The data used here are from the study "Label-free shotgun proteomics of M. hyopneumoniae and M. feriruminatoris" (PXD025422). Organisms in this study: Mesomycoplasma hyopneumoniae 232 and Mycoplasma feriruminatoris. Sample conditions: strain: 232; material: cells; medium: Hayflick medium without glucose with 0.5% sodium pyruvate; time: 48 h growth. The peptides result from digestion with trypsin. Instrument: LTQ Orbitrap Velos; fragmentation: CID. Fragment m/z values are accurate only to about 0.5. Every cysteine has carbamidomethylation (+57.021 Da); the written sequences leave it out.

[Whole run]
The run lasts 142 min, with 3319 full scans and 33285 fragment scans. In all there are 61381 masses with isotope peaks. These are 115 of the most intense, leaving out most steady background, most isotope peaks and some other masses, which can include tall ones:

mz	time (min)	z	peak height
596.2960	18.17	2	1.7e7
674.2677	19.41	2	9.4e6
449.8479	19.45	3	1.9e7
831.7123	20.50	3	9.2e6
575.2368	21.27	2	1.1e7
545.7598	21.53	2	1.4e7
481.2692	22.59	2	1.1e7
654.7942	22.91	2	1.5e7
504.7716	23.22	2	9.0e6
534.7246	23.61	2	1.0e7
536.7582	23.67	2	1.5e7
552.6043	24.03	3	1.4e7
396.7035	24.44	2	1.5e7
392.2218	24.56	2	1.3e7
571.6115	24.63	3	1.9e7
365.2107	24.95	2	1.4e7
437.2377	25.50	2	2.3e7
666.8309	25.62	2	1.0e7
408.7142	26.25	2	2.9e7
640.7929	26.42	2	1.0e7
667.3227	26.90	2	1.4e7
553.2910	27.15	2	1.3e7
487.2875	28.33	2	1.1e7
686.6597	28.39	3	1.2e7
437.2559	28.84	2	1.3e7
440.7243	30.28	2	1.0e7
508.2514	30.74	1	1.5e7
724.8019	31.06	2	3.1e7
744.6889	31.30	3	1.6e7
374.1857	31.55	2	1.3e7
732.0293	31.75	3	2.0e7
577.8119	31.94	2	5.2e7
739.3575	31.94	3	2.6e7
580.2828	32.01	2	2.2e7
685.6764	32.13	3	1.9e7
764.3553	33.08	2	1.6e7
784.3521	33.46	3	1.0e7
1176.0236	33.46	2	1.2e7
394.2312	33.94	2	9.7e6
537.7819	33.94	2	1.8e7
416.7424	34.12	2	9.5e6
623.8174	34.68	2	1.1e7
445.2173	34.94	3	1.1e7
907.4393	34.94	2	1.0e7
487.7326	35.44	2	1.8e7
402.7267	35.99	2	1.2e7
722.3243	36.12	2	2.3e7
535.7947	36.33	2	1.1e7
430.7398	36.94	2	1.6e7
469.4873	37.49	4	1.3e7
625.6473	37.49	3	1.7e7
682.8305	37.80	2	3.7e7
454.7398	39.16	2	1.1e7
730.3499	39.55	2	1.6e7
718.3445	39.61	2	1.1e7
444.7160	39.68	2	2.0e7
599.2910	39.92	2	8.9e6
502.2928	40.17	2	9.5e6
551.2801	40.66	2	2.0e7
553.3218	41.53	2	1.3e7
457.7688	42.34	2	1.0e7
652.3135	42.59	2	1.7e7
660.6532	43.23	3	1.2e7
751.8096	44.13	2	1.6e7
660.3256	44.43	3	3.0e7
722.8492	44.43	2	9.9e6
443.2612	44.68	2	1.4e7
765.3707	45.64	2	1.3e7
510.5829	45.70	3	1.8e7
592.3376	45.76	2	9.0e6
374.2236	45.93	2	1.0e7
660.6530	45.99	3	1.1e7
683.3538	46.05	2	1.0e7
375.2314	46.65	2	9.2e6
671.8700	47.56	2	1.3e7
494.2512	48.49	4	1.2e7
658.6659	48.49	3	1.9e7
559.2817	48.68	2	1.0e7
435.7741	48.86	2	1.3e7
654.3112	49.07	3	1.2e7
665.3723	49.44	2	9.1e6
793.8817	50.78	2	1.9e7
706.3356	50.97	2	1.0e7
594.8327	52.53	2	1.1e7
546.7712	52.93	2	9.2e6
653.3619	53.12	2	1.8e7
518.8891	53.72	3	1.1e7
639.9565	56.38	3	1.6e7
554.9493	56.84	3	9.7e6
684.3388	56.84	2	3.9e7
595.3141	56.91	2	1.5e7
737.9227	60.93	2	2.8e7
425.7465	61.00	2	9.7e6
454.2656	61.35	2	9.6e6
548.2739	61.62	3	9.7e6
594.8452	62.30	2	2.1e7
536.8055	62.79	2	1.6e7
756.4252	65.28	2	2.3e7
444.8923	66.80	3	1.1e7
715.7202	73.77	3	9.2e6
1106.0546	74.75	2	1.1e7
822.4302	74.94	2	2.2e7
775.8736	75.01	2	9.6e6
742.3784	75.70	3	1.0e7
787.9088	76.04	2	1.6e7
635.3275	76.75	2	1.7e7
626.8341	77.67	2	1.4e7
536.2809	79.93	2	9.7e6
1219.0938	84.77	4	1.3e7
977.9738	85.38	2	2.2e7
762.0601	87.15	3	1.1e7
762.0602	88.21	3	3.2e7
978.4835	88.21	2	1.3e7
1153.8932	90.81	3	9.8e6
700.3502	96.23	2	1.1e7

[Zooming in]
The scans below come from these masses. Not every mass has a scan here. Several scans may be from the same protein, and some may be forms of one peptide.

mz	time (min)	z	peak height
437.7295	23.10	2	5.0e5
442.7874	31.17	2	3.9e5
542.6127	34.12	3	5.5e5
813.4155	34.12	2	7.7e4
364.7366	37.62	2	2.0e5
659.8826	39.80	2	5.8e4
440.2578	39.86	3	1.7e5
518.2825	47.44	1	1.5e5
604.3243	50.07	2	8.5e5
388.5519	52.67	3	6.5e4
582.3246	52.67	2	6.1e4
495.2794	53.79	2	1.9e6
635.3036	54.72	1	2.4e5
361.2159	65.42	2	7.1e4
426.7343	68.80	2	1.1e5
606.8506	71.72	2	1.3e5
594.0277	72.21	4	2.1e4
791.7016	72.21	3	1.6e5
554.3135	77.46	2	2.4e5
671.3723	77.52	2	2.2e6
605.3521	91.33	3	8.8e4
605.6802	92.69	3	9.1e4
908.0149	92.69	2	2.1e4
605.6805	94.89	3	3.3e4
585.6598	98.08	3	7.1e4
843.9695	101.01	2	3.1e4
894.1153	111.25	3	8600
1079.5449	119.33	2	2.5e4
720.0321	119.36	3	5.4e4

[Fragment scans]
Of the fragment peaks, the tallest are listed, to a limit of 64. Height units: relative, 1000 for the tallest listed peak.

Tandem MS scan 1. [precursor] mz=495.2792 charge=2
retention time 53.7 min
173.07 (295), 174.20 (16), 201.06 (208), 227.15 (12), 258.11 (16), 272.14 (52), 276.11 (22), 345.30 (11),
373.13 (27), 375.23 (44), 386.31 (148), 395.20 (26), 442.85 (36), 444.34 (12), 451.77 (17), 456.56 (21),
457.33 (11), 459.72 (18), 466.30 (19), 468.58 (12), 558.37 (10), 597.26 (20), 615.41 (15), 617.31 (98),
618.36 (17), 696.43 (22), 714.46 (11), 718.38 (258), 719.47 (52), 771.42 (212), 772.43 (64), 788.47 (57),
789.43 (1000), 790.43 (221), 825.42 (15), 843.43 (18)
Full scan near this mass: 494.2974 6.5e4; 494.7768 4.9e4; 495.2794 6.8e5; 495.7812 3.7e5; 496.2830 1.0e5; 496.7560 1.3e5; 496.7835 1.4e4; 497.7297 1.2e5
Candidates, best first: {"SLATEIVEK": "99%"}
Source protein: Small ribosomal subunit protein uS13 (rpsM, Q601J1, Mesomycoplasma hyopneumoniae)
Interpreted peaks:
173.07,a2+
201.06,b2+
272.14,b3+
276.11,y2+
373.13,b4+
375.23,y3+
386.31,y7-H2O++
395.20,y7++
442.85,y8-H2O++
597.26,b6-H2O+
617.31,y5+
618.36,y5+ isotope
696.43,b7-H2O+
718.38,y6+
719.47,y6+ isotope
771.42,y7-H2O+
789.43,y7+
790.43,y7+ isotope
825.42,b8-H2O+
843.43,b8+

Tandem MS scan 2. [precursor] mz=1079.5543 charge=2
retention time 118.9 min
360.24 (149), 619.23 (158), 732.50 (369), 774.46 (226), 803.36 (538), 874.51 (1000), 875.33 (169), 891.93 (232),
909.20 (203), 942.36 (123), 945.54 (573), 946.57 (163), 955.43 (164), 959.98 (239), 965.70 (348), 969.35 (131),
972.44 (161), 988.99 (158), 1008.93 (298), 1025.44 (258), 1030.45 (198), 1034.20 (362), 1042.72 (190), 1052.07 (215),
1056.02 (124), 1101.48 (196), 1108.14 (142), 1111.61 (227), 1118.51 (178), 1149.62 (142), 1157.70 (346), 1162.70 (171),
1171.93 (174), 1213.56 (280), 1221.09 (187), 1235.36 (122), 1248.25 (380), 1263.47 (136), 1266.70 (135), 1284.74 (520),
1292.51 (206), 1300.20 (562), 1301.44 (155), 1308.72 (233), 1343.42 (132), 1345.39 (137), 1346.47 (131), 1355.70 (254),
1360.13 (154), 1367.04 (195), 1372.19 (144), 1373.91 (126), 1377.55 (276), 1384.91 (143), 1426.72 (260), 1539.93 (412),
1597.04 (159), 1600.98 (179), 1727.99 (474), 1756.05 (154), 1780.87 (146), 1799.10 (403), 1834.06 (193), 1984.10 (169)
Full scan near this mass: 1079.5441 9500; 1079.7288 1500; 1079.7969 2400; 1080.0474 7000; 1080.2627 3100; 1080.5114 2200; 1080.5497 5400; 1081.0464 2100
Candidates, best first: {"DAPIETASSEVLAAALGMAGQR": "90%"}
Source protein: methylmalonate-semialdehyde dehydrogenase (CoA acylating) (mmsA, Q601P8, Mesomycoplasma hyopneumoniae)
Interpreted peaks:
360.24,y3+
619.23,y6+
732.50,y7+
803.36,y8+
874.51,y9+
875.33,y9+ isotope
945.54,y10+
946.57,y10+ isotope
1157.70,y12+
1213.56,b12+
1266.70,b13-H2O+
1284.74,b13+
1355.70,b14+
1373.91,y14+
1426.72,b15+
1539.93,b16+
1597.04,b17+
1727.99,b18+
1780.87,b19-H2O+
1799.10,b19+
1984.10,b21+

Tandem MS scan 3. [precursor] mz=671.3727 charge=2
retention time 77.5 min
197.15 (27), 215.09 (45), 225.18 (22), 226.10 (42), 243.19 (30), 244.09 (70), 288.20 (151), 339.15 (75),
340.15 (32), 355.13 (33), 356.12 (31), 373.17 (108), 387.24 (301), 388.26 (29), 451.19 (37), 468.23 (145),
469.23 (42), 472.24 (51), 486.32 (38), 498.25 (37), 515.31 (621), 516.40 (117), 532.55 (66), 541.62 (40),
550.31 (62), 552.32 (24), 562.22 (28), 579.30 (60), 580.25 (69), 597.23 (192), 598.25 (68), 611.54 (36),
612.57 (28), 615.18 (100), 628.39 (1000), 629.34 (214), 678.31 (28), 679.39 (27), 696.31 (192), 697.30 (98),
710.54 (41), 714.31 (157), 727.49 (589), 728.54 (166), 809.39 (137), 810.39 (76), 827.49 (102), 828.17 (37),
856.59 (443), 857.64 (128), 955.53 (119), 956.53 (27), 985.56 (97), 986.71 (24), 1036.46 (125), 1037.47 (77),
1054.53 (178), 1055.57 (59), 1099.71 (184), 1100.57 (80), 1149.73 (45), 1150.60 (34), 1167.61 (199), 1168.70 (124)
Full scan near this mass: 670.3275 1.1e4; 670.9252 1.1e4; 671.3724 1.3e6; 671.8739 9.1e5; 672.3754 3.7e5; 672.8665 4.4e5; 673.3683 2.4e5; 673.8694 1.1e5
Candidates, best first: {"EINEEVLQVIR": "99%"}
Source protein: Small ribosomal subunit protein uS13 (rpsM, Q601J1, Mesomycoplasma hyopneumoniae)
Interpreted peaks:
215.09,a2+
225.18,b2-H2O+
226.10,b2-NH3+
243.19,b2+
288.20,y2+
339.15,b3-H2O+
387.24,y3+
388.26,y3+ isotope
468.23,b4-H2O+
486.32,b4+
498.25,y4-NH3+
515.31,y4+
516.40,y4+ isotope
550.31,y9++
597.23,b5-H2O+
615.18,b5+
628.39,y5+
629.34,y5+ isotope
696.31,b6-H2O+
710.54,y6-NH3+
714.31,b6+
727.49,y6+
728.54,y6+ isotope
809.39,b7-H2O+
827.49,b7+
856.59,y7+
857.64,y7+ isotope
955.53,b8+
956.53,b8+ isotope
985.56,y8+
986.71,y8+ isotope
1036.46,b9-H2O+
1054.53,b9+
1055.57,b9+ isotope
1099.71,y9+
1100.57,y9+ isotope
1149.73,b10-H2O+
1167.61,b10+
1168.70,b10+ isotope

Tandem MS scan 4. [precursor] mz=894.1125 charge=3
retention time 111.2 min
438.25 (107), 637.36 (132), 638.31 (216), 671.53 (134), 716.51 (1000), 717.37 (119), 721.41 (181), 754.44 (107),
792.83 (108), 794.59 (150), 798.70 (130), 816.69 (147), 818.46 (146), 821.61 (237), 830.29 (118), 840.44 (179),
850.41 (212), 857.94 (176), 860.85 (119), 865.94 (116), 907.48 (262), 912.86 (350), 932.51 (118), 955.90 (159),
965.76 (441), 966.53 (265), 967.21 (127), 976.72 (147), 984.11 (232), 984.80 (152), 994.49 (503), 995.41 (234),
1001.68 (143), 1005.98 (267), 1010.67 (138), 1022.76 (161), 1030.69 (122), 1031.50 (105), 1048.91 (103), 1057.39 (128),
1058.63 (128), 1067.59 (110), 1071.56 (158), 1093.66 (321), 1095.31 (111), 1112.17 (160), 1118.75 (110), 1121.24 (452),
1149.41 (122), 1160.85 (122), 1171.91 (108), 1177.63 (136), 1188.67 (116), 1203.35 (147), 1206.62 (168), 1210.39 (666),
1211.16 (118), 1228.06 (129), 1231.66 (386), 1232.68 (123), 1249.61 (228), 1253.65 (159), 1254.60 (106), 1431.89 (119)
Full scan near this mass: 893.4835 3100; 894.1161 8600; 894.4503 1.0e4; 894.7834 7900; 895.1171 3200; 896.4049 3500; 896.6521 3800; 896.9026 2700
Candidates, best first: {"VVELTEFACSIPQLVSGETQMVSR": "90%"}
Source protein: methylmalonate-semialdehyde dehydrogenase (CoA acylating) (mmsA, Q601P8, Mesomycoplasma hyopneumoniae)
Interpreted peaks:
671.53,b6+
716.51,y13++
721.41,y6+
794.59,b14++
816.69,y15++
818.46,b7+
850.41,y7+
907.48,y8+
994.49,y9+
995.41,y9+ isotope
1005.98,y18++
1093.66,y10+
1095.31,b20++
1160.85,b21++
1188.67,y11-H2O+
1206.62,y11+
1210.39,b22++
1231.66,b11-H2O+
1232.68,b11-H2O+ isotope
1249.61,b11+
1253.65,b23++
1431.89,y13+

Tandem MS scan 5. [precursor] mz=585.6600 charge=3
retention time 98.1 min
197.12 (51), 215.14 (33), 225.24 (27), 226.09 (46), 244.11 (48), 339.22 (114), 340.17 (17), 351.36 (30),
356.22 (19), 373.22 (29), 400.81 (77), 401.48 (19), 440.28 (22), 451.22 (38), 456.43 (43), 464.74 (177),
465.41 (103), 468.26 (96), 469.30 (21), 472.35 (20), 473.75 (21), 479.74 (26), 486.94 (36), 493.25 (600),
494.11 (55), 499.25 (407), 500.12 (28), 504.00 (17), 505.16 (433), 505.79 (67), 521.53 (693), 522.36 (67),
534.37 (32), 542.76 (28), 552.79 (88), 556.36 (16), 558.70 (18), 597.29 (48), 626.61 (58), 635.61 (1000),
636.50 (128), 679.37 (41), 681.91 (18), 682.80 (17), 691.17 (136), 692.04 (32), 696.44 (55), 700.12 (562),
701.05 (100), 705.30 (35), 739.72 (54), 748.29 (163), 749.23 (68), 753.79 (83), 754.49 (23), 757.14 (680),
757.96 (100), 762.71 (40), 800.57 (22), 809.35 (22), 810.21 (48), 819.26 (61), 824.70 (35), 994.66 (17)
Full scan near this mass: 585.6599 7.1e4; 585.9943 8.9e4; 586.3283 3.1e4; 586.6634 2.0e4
Candidates, best first: {"EINEEVLQVIRDVAK": "98%"}
Source protein: Small ribosomal subunit protein uS13 (rpsM, Q601J1, Mesomycoplasma hyopneumoniae)
Interpreted peaks:
215.14,a2+
339.22,b3-H2O+
400.81,y7++
464.74,y8++
468.26,b4-H2O+
469.30,b4-H2O+ isotope
505.16,y13+++
521.53,y9++
597.29,b5-H2O+
635.61,y11++
691.17,y12-H2O++
700.12,y12++
748.29,y13-H2O++ or y13-NH3++
757.14,y13++
800.57,y7+

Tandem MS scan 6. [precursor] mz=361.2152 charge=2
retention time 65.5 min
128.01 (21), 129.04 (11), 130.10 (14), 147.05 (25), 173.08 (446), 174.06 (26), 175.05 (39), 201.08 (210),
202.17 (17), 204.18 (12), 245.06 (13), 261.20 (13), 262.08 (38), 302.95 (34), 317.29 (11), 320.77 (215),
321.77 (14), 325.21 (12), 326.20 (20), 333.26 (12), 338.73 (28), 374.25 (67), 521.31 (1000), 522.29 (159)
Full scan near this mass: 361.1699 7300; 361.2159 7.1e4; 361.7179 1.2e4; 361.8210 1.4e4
Candidates, best first: {"SIFGIGK": "99%"}
Source protein: Small ribosomal subunit protein uS13 (rpsM, Q601J1, Mesomycoplasma hyopneumoniae)
Interpreted peaks:
147.05,y1+
173.08,a2+
201.08,b2+
204.18,y2+
374.25,y4+
521.31,y5+
522.29,y5+ isotope

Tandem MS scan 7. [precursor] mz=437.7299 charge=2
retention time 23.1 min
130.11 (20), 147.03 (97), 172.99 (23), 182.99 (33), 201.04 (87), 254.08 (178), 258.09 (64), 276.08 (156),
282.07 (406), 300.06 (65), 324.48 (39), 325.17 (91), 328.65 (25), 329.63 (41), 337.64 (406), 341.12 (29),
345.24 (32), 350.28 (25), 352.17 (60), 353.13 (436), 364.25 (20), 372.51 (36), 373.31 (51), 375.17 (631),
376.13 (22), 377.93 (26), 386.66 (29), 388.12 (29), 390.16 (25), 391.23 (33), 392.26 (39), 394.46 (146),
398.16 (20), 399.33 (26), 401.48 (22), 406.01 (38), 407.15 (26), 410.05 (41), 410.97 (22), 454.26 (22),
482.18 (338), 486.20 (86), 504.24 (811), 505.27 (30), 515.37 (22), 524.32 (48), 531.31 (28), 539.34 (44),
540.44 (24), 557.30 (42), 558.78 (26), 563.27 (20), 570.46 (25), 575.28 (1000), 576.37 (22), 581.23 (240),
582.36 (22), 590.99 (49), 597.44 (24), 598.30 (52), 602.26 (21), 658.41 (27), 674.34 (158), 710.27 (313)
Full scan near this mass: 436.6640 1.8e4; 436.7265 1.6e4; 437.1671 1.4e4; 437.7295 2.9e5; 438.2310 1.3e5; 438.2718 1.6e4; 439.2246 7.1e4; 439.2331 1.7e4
Candidates, best first: {"EAVAEVEK": "99%"}
Source protein: methylmalonate-semialdehyde dehydrogenase (CoA acylating) (mmsA, Q601P8, Mesomycoplasma hyopneumoniae)
Interpreted peaks:
130.11,y1-NH3+
147.03,y1+
172.99,a2+
182.99,b2-H2O+
201.04,b2+
258.09,y2-H2O+
276.08,y2+
282.07,b3-H2O+
300.06,b3+
337.64,y6++
353.13,b4-H2O+
375.17,y3+
376.13,y3+ isotope
482.18,b5-H2O+
486.20,y4-H2O+
504.24,y4+
505.27,y4+ isotope
557.30,y5-H2O+
575.28,y5+
576.37,y5+ isotope
581.23,b6-H2O+
582.36,b6-H2O+ isotope
674.34,y6+
710.27,b7-H2O+

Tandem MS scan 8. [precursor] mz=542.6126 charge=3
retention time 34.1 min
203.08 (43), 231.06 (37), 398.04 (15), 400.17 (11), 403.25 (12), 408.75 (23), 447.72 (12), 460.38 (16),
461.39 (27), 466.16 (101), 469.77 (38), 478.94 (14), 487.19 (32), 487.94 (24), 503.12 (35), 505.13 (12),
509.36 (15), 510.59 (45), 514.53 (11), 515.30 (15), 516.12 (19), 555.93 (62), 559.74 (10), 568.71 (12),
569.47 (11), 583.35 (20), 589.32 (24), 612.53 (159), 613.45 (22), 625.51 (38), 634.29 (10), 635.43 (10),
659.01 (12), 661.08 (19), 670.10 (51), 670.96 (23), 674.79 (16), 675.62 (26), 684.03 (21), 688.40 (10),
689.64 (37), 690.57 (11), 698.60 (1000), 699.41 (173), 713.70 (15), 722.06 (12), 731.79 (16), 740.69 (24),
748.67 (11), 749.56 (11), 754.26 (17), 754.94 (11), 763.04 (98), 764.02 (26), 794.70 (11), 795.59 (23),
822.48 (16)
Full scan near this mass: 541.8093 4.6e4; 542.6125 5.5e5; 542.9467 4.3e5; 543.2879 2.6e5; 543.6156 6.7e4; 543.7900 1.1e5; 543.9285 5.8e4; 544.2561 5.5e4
Candidates, best first: {"TEGDLHREVQSNIK": "99%"}
Source protein: Small ribosomal subunit protein uS13 (rpsM, Q601J1, Mesomycoplasma hyopneumoniae)
Interpreted peaks:
203.08,a2+
231.06,b2+
466.16,y12+++
469.77,b8++
487.19,y8++
555.93,y9++
583.35,b10++
589.32,y5+
612.53,y10++
670.10,y11++
684.03,b12++
698.60,y12++
763.04,y13++

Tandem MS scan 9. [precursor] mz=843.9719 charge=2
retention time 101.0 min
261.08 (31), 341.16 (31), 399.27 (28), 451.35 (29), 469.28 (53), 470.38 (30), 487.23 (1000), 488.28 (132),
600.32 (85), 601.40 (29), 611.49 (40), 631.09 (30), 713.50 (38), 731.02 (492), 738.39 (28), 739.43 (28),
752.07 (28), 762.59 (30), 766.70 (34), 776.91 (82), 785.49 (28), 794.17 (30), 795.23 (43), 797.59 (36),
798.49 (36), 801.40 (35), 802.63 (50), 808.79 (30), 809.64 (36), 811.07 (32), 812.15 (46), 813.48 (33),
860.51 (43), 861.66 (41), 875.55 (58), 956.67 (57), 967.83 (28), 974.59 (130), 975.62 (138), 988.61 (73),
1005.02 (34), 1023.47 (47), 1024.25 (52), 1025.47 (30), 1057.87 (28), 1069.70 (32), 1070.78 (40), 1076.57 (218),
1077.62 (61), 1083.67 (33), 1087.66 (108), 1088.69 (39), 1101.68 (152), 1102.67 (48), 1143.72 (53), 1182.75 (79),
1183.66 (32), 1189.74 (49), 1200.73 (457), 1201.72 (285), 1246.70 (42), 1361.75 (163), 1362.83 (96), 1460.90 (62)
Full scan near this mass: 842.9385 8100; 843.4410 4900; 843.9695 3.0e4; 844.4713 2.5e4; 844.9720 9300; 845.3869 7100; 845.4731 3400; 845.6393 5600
Candidates, best first: {"ILVN[Deamidated]GITDFLIPENK": "99%"}
Source protein: methylmalonate-semialdehyde dehydrogenase (CoA acylating) (mmsA, Q601P8, Mesomycoplasma hyopneumoniae)
Interpreted peaks:
261.08,y2+
469.28,y4-H2O+
487.23,y4+
488.28,y4+ isotope
600.32,y5+
601.40,y5+ isotope
611.49,b6+
713.50,y6+
731.02,y13++
809.64,b8-H2O+
860.51,y7+
956.67,b9-H2O+
974.59,b9+
975.62,y8+
1069.70,b10-H2O+
1076.57,y9+
1077.62,y9+ isotope
1087.66,b10+
1088.69,b10+ isotope
1182.75,b11-H2O+
1189.74,y10+
1200.73,b11+
1201.72,b11+ isotope
1246.70,y11+
1361.75,y12+
1362.83,y12+ isotope
1460.90,y13+

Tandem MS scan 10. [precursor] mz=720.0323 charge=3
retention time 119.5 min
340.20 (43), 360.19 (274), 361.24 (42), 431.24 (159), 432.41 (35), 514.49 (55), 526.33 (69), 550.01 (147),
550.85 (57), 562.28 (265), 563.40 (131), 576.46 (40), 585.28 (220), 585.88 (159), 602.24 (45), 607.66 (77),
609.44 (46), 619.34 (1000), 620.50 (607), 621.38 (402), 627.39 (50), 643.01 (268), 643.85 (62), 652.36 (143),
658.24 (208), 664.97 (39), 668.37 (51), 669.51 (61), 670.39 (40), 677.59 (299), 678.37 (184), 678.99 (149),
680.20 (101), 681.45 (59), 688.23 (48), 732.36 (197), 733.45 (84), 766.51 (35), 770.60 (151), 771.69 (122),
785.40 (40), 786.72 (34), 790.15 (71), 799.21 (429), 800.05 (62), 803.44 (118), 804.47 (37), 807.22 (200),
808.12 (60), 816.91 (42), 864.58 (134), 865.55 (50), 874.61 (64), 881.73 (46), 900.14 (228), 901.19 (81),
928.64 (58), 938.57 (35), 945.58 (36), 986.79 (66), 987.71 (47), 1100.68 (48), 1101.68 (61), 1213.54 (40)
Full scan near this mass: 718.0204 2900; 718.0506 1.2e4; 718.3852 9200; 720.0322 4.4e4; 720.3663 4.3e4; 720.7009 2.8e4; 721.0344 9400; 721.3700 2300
Same neutral mass as scan 2, in a different charge state. Recurring here: that scan's b12+, y3+, y6+, y7+, y8+, y9+ and y10+.
Candidates, best first: {"DAPIETASSEVLAAALGMAGQR": "99%"}
Source protein: methylmalonate-semialdehyde dehydrogenase (CoA acylating) (mmsA, Q601P8, Mesomycoplasma hyopneumoniae)
Interpreted peaks:
360.19,y3+
361.24,y3+ isotope
431.24,y4+
432.41,y4+ isotope
526.33,b5+
562.28,y5+
563.40,y5+ isotope
602.24,y6-NH3+
619.34,y6+
627.39,b6+
643.01,b13++
732.36,y7+
733.45,y7+ isotope
766.51,y16++
770.60,b16++
799.21,b17++
803.44,y8+
804.47,y8+ isotope
816.91,y17++
864.58,b18++
874.61,y9+
900.14,b19++
945.58,y10+
1213.54,b12+

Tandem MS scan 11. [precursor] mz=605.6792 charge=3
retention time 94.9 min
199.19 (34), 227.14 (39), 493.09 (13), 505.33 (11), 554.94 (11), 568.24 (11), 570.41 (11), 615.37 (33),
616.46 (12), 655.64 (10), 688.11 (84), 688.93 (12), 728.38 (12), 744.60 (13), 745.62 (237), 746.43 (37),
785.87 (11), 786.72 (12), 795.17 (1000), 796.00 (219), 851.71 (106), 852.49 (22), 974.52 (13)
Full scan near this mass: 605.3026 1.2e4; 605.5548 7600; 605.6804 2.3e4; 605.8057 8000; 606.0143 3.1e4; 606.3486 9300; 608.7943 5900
Against scan 9, this peptide measures about 128.09 Da heavier. The peaks in common include that scan's b9+. Shifted by that mass, divided by the ion's charge: that scan's y4+ to 615.37 (y5+ here), y13++ to 795.17 (y14++ here).
Candidates, best first: {"ILVN[Deamidated]GITDFLIPENKK": "80%"}
Source protein: methylmalonate-semialdehyde dehydrogenase (CoA acylating) (mmsA, Q601P8, Mesomycoplasma hyopneumoniae), if the peptide is right
Interpreted peaks:
199.19,a2+
227.14,b2+
615.37,y5+
616.46,y5+ isotope
688.11,y12++
745.62,y13++
795.17,y14++
851.71,y15++
974.52,b9+

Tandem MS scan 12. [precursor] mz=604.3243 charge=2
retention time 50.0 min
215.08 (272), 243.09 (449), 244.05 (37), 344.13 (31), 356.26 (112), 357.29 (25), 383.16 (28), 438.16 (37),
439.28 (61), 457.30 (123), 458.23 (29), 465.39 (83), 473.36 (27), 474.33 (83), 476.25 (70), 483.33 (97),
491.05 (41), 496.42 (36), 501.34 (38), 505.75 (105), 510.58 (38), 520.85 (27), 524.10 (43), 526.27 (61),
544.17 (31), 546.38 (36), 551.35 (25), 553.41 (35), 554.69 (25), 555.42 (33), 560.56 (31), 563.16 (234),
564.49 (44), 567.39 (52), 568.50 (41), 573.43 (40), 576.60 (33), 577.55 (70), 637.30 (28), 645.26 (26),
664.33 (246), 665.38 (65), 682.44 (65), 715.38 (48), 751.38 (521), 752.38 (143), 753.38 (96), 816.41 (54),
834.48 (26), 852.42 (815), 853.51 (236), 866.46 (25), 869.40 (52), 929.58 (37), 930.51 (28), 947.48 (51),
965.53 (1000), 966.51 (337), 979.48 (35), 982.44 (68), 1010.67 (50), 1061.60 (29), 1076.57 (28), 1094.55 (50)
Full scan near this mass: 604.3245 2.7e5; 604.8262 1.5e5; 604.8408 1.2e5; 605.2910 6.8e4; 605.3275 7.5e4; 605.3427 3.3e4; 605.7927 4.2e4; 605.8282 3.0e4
Candidates, best first: {"LEITSTSTLDK": "99%"}
Source protein: methylmalonate-semialdehyde dehydrogenase (CoA acylating) (mmsA, Q601P8, Mesomycoplasma hyopneumoniae)
Interpreted peaks:
215.08,a2+
243.09,b2+
356.26,b3+
439.28,b4-H2O+
457.30,b4+
474.33,y9-H2O++
476.25,y4+
483.33,y9++
526.27,b5-H2O+
563.16,y5+
645.26,b6+
664.33,y6+
665.38,y6+ isotope
751.38,y7+
752.38,y7+ isotope
834.48,y8-H2O+
852.42,y8+
853.51,y8+ isotope
947.48,y9-H2O+
965.53,y9+
966.51,y9+ isotope
1061.60,b10+
1076.57,y10-H2O+
1094.55,y10+

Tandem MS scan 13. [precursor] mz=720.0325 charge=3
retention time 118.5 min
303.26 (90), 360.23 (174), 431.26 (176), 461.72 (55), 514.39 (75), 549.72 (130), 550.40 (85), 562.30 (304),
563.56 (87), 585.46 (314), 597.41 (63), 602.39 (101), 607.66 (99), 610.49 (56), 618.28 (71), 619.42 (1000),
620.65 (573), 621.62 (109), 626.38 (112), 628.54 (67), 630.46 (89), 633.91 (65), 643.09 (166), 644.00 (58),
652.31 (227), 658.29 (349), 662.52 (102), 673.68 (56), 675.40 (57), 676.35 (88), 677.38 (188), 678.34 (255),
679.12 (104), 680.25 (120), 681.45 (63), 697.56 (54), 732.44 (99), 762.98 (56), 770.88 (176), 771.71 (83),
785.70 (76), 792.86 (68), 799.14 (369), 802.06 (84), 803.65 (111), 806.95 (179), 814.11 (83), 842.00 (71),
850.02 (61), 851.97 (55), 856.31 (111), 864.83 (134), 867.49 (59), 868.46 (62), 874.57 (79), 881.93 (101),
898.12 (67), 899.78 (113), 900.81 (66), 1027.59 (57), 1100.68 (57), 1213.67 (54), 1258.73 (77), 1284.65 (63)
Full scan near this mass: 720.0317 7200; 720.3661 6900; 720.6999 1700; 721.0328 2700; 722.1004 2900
The same precursor as scan 10. The peaks in common include scan 10's b17++, b18++, y3+, y4+, y5+, y6+, y7+ and y9+.
Candidates, best first: {"DAPIETASSEVLAAALGMAGQR": "99%"}
Source protein: methylmalonate-semialdehyde dehydrogenase (CoA acylating) (mmsA, Q601P8, Mesomycoplasma hyopneumoniae)
Interpreted peaks:
303.26,y2+
360.23,y3+
431.26,y4+
562.30,y5+
602.39,y6-NH3+
607.66,b12++
619.42,y6+
633.91,b13-H2O++
643.09,b13++
678.34,b14++ or y14-H2O++
680.25,b7-H2O+
681.45,b7-H2O+ isotope
732.44,y7+
770.88,b16++
799.14,b17++
864.83,b18++
874.57,y9+
881.93,y18++
1100.68,b11+
1213.67,b12+
1284.65,b13+

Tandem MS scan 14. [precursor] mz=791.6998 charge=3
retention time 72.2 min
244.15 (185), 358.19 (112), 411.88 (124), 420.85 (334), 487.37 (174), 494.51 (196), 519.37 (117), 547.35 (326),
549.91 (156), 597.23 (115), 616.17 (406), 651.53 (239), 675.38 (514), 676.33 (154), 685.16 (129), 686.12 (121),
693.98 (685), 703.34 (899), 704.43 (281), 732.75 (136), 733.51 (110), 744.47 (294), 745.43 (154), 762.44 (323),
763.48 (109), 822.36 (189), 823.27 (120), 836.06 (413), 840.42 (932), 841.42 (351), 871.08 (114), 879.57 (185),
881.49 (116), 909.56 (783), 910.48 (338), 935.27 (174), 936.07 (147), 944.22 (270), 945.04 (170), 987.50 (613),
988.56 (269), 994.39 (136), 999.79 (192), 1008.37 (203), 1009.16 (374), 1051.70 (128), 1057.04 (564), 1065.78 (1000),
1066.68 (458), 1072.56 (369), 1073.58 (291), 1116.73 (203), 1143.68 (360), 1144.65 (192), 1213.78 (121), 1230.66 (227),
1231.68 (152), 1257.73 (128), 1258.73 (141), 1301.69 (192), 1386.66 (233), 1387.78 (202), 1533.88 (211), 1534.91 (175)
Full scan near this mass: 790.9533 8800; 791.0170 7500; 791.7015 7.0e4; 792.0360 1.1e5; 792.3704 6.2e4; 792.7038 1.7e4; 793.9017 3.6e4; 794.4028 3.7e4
Candidates, best first: {"RNYIQSFYANEFHSEENPK": "99%"}
Source protein: methylmalonate-semialdehyde dehydrogenase (CoA acylating) (mmsA, Q601P8, Mesomycoplasma hyopneumoniae)
Interpreted peaks:
244.15,y2+ or y4++
358.19,y3+
420.85,y7++
487.37,y4+
494.51,y8++
519.37,a4+
547.35,b4+
549.91,y9-H2O++
616.17,y10++ or y5+
651.53,y11++
675.38,b5+
676.33,b5+ isotope
693.98,b11++
703.34,y6+
704.43,y6+ isotope
732.75,y12++
744.47,b6-H2O+
762.44,b6+
763.48,b6+ isotope
822.36,y7-H2O+
823.27,y7-H2O+ isotope
836.06,b13++
840.42,y7+
841.42,y7+ isotope
879.57,b14++
881.49,a7+
909.56,b7+
910.48,b7+ isotope
944.22,b15++
987.50,y8+
988.56,y8+ isotope
1008.37,b16++
1065.78,b17++
1072.56,b8+
1073.58,b8+ isotope
1143.68,b9+
1144.65,b9+ isotope
1230.66,y10+
1231.68,y10+ isotope
1257.73,b10+
1301.69,y11+
1386.66,b11+
1387.78,b11+ isotope
1533.88,b12+
1534.91,b12+ isotope

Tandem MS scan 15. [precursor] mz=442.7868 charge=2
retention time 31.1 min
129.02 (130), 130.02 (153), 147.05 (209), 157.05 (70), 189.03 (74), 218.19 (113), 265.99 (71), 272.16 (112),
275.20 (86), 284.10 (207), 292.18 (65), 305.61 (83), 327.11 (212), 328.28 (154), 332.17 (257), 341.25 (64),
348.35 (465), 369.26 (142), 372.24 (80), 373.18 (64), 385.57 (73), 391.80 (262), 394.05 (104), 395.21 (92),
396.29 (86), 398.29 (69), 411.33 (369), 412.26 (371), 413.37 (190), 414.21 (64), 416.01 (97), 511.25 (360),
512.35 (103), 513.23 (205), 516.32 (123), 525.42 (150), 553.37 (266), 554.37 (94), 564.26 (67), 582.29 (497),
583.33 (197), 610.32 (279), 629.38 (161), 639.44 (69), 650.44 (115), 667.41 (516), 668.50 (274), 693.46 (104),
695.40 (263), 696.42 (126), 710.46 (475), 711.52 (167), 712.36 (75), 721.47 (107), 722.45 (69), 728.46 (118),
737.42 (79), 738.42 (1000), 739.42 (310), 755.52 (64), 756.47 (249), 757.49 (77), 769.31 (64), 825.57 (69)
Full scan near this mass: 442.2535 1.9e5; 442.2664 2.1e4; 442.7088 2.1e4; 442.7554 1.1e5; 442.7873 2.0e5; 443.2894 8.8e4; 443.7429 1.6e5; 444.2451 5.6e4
Candidates, best first: {"RVLALGGAK": "99%"}
Source protein: methylmalonate-semialdehyde dehydrogenase (CoA acylating) (mmsA, Q601P8, Mesomycoplasma hyopneumoniae)
Interpreted peaks:
129.02,a1+ or y1-H2O+
130.02,y1-NH3+
147.05,y1+
218.19,y2+
275.20,y3+
332.17,y4+
341.25,a3+
369.26,b3+
516.32,y6+
553.37,b5+
554.37,b5+ isotope
610.32,b6+
629.38,y7+
639.44,a7+
650.44,b7-NH3+
667.41,b7+
668.50,b7+ isotope
721.47,b8-NH3+
728.46,y8+
738.42,b8+
739.42,b8+ isotope

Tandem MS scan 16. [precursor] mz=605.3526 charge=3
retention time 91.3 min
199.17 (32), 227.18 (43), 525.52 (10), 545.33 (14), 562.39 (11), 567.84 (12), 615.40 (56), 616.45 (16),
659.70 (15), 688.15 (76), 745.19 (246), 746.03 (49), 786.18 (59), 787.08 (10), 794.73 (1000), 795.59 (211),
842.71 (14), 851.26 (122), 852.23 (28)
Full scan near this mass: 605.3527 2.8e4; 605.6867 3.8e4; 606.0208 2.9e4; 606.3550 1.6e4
Candidates, best first: {"ILVNGITDFLIPENKK": "90%"}
Source protein: methylmalonate-semialdehyde dehydrogenase (CoA acylating) (mmsA, Q601P8, Mesomycoplasma hyopneumoniae)
Interpreted peaks:
199.17,a2+
227.18,b2+
615.40,y5+
616.45,y5+ isotope
688.15,y12++
745.19,y13++
794.73,y14++
851.26,y15++

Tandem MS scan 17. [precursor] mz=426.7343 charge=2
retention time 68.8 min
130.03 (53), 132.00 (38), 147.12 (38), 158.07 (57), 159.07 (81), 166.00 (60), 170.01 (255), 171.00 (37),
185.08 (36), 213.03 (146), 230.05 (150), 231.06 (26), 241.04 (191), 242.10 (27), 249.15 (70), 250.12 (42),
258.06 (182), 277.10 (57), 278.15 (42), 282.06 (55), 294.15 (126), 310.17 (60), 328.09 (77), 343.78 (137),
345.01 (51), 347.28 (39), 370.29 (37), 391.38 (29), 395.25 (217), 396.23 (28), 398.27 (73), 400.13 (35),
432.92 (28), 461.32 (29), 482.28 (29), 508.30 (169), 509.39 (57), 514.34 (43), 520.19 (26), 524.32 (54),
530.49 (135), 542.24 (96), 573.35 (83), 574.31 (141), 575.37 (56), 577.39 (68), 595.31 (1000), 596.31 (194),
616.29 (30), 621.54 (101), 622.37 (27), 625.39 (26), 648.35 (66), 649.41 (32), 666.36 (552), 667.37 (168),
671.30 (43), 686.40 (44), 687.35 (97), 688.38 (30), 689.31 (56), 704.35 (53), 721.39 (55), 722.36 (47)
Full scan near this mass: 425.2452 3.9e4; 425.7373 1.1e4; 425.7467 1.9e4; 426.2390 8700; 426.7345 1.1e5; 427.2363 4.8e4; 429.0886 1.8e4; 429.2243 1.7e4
Candidates, best first: {"WASLTFK": "99%"}
Source protein: methylmalonate-semialdehyde dehydrogenase (CoA acylating) (mmsA, Q601P8, Mesomycoplasma hyopneumoniae)
Interpreted peaks:
130.03,y1-NH3+
147.12,y1+
230.05,a2+
241.04,b2-NH3+
258.06,b2+
277.10,y2-NH3+
294.15,y2+
395.25,y3+
396.23,y3+ isotope
508.30,y4+
509.39,y4+ isotope
577.39,y5-H2O+
595.31,y5+
596.31,y5+ isotope
648.35,y6-H2O+
666.36,y6+
667.37,y6+ isotope

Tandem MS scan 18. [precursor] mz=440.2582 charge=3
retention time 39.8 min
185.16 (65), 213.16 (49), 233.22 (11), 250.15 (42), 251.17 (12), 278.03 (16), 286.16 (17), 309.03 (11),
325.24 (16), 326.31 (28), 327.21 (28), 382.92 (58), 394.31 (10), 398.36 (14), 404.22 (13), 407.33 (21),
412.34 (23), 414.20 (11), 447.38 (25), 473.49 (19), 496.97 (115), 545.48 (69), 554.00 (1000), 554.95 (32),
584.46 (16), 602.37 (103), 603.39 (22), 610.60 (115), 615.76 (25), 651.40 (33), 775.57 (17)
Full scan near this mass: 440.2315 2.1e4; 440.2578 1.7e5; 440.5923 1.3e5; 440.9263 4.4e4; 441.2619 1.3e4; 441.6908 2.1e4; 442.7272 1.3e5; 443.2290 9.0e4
Candidates, best first: {"VLNVEIPNHKR": "99%"}
Source protein: Small ribosomal subunit protein uS13 (rpsM, Q601J1, Mesomycoplasma hyopneumoniae)
Interpreted peaks:
185.16,a2+
213.16,b2+
327.21,b3+
382.92,y6++
407.33,y10+++
447.38,y7++
496.97,y8++
554.00,y9++
610.60,y10++
651.40,y5+

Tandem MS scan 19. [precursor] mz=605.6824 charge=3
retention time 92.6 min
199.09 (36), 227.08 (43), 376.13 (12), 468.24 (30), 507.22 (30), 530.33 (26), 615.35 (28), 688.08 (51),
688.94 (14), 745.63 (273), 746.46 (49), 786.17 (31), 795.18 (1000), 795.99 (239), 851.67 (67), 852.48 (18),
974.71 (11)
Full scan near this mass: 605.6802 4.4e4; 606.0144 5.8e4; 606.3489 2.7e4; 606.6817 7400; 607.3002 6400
Compared with scan 16, this peptide measures about 0.99 Da heavier. The peaks in common include scan 16's b2+, y5+, y12++, y13++, y14++ and y15++.
Candidates, best first: {"ILVN[Deamidated]GITDFLIPENKK": "85%"}
Source protein: methylmalonate-semialdehyde dehydrogenase (CoA acylating) (mmsA, Q601P8, Mesomycoplasma hyopneumoniae)
Interpreted peaks:
199.09,a2+
227.08,b2+
530.33,y14+++
615.35,y5+
688.08,y12++
745.63,y13++
786.17,y14-H2O++
795.18,y14++
851.67,y15++
974.71,b9+

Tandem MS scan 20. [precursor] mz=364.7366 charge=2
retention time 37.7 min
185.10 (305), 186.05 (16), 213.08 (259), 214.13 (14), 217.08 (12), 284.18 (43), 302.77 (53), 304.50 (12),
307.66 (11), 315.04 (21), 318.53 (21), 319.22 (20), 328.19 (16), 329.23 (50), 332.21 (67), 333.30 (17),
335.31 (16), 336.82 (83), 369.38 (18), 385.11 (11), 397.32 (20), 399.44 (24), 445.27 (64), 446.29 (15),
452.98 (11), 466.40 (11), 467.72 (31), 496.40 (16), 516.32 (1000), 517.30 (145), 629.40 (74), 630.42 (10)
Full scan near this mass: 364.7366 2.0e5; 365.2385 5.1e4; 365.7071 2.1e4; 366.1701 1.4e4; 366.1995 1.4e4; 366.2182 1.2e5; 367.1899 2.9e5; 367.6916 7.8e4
Against scan 15, the neutral mass is about 156.10 Da lighter. Recurring here: that scan's y4+, y6+ and y7+. Moved by the same mass: that scan's b3+ to 213.08 (b2+ here).
Candidates, best first: {"VLALGGAK": "98%"}
Source protein: methylmalonate-semialdehyde dehydrogenase (CoA acylating) (mmsA, Q601P8, Mesomycoplasma hyopneumoniae)
Interpreted peaks:
185.10,a2+
213.08,b2+
284.18,b3+
332.21,y4+
445.27,y5+
446.29,y5+ isotope
516.32,y6+
517.30,y6+ isotope
629.40,y7+
630.42,y7+ isotope

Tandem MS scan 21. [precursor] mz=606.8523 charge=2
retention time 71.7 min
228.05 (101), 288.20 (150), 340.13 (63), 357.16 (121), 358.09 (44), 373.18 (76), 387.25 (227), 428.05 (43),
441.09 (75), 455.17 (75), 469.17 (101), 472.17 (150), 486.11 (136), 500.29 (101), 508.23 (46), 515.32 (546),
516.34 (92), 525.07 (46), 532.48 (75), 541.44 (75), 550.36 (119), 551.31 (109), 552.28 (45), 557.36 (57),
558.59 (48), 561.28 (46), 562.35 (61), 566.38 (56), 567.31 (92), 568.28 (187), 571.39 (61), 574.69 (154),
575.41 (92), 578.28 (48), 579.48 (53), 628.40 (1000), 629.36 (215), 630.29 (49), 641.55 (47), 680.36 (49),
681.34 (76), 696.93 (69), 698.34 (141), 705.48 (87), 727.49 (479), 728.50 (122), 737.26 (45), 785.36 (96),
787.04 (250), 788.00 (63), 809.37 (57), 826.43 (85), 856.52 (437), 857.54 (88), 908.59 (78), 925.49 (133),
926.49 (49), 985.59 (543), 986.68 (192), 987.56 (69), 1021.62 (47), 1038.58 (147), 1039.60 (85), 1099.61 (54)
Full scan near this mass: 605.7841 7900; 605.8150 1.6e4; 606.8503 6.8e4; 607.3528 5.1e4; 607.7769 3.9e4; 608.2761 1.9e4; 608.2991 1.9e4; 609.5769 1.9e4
Relative to scan 3, the neutral mass is about 129.04 Da lighter. The peaks in common include that scan's y3+, y4+, y5+, y6+, y7+, y8+, y9+ and y9++. Moved by the same mass: that scan's b4+ to 357.16 (b3+ here), b5+ to 486.11 (b4+ here), b7+ to 698.34 (b6+ here), b8+ to 826.43 (b7+ here), b9+ to 925.49 (b8+ here).
Candidates, best first: {"INEEVLQVIR": "99%"}
Source protein: Small ribosomal subunit protein uS13 (rpsM, Q601J1, Mesomycoplasma hyopneumoniae)
Interpreted peaks:
228.05,b2+
288.20,y2+
340.13,b3-NH3+
357.16,b3+
387.25,y3+
469.17,b4-NH3+
486.11,b4+
515.32,y4+
516.34,y4+ isotope
550.36,y9++
557.36,a5+
567.31,b5-H2O+
568.28,b5-NH3+
628.40,y5+
629.36,y5+ isotope
680.36,b6-H2O+
681.34,b6-NH3+
698.34,b6+
727.49,y6+
728.50,y6+ isotope
809.37,b7-NH3+
826.43,b7+
856.52,y7+
857.54,y7+ isotope
908.59,b8-NH3+
925.49,b8+
926.49,b8+ isotope
985.59,y8+
986.68,y8+ isotope
1021.62,b9-NH3+
1038.58,b9+
1039.60,b9+ isotope
1099.61,y9+

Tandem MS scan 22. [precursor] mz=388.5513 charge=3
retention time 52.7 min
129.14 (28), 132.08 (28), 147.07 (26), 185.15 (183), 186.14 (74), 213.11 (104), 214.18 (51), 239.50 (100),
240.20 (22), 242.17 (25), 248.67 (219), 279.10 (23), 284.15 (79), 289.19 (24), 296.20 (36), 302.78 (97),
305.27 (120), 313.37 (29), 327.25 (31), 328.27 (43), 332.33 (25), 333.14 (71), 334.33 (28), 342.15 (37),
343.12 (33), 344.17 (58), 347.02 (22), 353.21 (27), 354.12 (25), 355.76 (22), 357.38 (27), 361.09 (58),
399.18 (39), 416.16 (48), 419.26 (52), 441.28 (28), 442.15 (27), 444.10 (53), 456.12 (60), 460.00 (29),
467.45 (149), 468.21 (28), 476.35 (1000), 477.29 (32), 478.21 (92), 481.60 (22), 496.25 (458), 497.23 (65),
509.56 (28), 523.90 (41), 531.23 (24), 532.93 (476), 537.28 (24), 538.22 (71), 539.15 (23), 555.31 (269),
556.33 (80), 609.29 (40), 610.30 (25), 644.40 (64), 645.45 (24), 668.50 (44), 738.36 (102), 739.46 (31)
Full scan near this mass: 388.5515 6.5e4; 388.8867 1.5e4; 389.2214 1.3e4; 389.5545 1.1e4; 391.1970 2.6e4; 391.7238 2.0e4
Compared with scan 18, the neutral mass is about 155.12 Da lighter. The peaks in common include scan 18's b2+ and b3+. Shifted by that mass, divided by the ion's charge: that scan's y5+ to 496.25 (y4+ here), y6++ to 305.27 (y5++ here), y9++ to 476.35 (y8++ here), y10++ to 532.93 (y9++ here).
Candidates, best first: {"VLNVEIPN[Deamidated]HK": "98%"}
Source protein: Small ribosomal subunit protein uS13 (rpsM, Q601J1, Mesomycoplasma hyopneumoniae)
Interpreted peaks:
129.14,y1-H2O+
147.07,y1+
185.15,a2+
213.11,b2+
248.67,y4++
284.15,y2+
305.27,y5++
327.25,b3+
399.18,y3+
467.45,y8-H2O++
476.35,y8++
478.21,y4-H2O+
496.25,y4+
497.23,y4+ isotope
532.93,y9++
555.31,b5+
556.33,b5+ isotope
609.29,y5+
738.36,y6+
739.46,y6+ isotope

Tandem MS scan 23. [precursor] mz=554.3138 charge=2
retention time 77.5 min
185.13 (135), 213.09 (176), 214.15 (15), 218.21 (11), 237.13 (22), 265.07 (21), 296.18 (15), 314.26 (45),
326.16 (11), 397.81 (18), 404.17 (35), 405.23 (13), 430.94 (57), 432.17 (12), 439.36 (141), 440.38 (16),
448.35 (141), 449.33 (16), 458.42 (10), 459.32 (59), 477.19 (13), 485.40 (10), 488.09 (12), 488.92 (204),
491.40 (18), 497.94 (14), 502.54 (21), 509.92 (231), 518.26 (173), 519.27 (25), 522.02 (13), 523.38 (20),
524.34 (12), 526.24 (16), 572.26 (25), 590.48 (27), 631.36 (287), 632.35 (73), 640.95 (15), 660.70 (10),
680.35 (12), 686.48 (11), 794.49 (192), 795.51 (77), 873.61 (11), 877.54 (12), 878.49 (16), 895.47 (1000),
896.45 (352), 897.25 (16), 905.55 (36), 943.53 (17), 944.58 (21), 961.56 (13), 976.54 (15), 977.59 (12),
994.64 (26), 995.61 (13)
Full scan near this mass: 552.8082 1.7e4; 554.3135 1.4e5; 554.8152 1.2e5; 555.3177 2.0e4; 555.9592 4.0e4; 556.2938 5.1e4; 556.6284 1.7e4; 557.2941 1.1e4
Candidates, best first: {"LVTYLNWAK": "99%"}
Source protein: methylmalonate-semialdehyde dehydrogenase (CoA acylating) (mmsA, Q601P8, Mesomycoplasma hyopneumoniae)
Interpreted peaks:
185.13,a2+
213.09,b2+
314.26,b3+
404.17,y3+
405.23,y3+ isotope
439.36,y7-H2O++
448.35,y7++
459.32,b4-H2O+
488.92,y8-H2O++
518.26,y4+
519.27,y4+ isotope
572.26,b5-H2O+
590.48,b5+
631.36,y5+
632.35,y5+ isotope
794.49,y6+
795.51,y6+ isotope
895.47,y7+
896.45,y7+ isotope
944.58,b8-NH3+
994.64,y8+
995.61,y8+ isotope

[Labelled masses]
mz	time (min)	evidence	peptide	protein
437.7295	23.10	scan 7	EAVAEVEK	mmsA
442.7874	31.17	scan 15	RVLALGGAK	mmsA
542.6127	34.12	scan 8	TEGDLHREVQSNIK	rpsM
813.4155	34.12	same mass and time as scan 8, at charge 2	TEGDLHREVQSNIK	rpsM
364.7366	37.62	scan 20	VLALGGAK	mmsA
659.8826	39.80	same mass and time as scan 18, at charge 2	VLNVEIPNHKR	rpsM
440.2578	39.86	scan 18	VLNVEIPNHKR	rpsM
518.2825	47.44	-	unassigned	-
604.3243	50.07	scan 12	LEITSTSTLDK	mmsA
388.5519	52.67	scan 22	VLNVEIPN[Deamidated]HK	rpsM
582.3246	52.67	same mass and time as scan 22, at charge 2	VLNVEIPN[Deamidated]HK	rpsM
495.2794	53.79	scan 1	SLATEIVEK	rpsM
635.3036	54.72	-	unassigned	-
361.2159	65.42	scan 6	SIFGIGK	rpsM
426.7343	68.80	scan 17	WASLTFK	mmsA
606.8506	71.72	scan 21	INEEVLQVIR	rpsM
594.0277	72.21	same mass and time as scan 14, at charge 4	RNYIQSFYANEFHSEENPK	mmsA
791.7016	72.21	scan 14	RNYIQSFYANEFHSEENPK	mmsA
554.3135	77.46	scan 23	LVTYLNWAK	mmsA
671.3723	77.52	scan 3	EINEEVLQVIR	rpsM
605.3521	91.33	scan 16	ILVNGITDFLIPENKK	mmsA
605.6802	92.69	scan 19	ILVN[Deamidated]GITDFLIPENKK	mmsA
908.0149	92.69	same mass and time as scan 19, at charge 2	ILVN[Deamidated]GITDFLIPENKK	mmsA
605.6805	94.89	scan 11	ILVN[Deamidated]GITDFLIPENKK (uncertain)	mmsA, if the peptide is right
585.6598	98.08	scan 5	EINEEVLQVIRDVAK	rpsM
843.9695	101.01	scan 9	ILVN[Deamidated]GITDFLIPENK	mmsA
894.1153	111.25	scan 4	VVELTEFACSIPQLVSGETQMVSR	mmsA
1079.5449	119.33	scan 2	DAPIETASSEVLAAALGMAGQR	mmsA
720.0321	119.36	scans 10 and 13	DAPIETASSEVLAAALGMAGQR	mmsA

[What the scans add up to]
- Scans 1, 3, 5, 6, 8, 18, 21 and 22: 8 peptides of Small ribosomal subunit protein uS13 (rpsM, Q601J1, Mesomycoplasma hyopneumoniae). These scans cover residues 4-14, 21-36, 60-74 and 78-91 of its 137 residues.
- Scans 2, 4, 7, 9, 10, 12, 13, 14, 15, 16, 17, 19, 20 and 23: 11 peptides of methylmalonate-semialdehyde dehydrogenase (CoA acylating) (mmsA, Q601P8, Mesomycoplasma hyopneumoniae). These scans cover residues 5-23, 39-49, 61-67, 101-132, 246-254, 262-283, 328-336 and 342-357 of its 489 residues. Scan 11 may belong here too.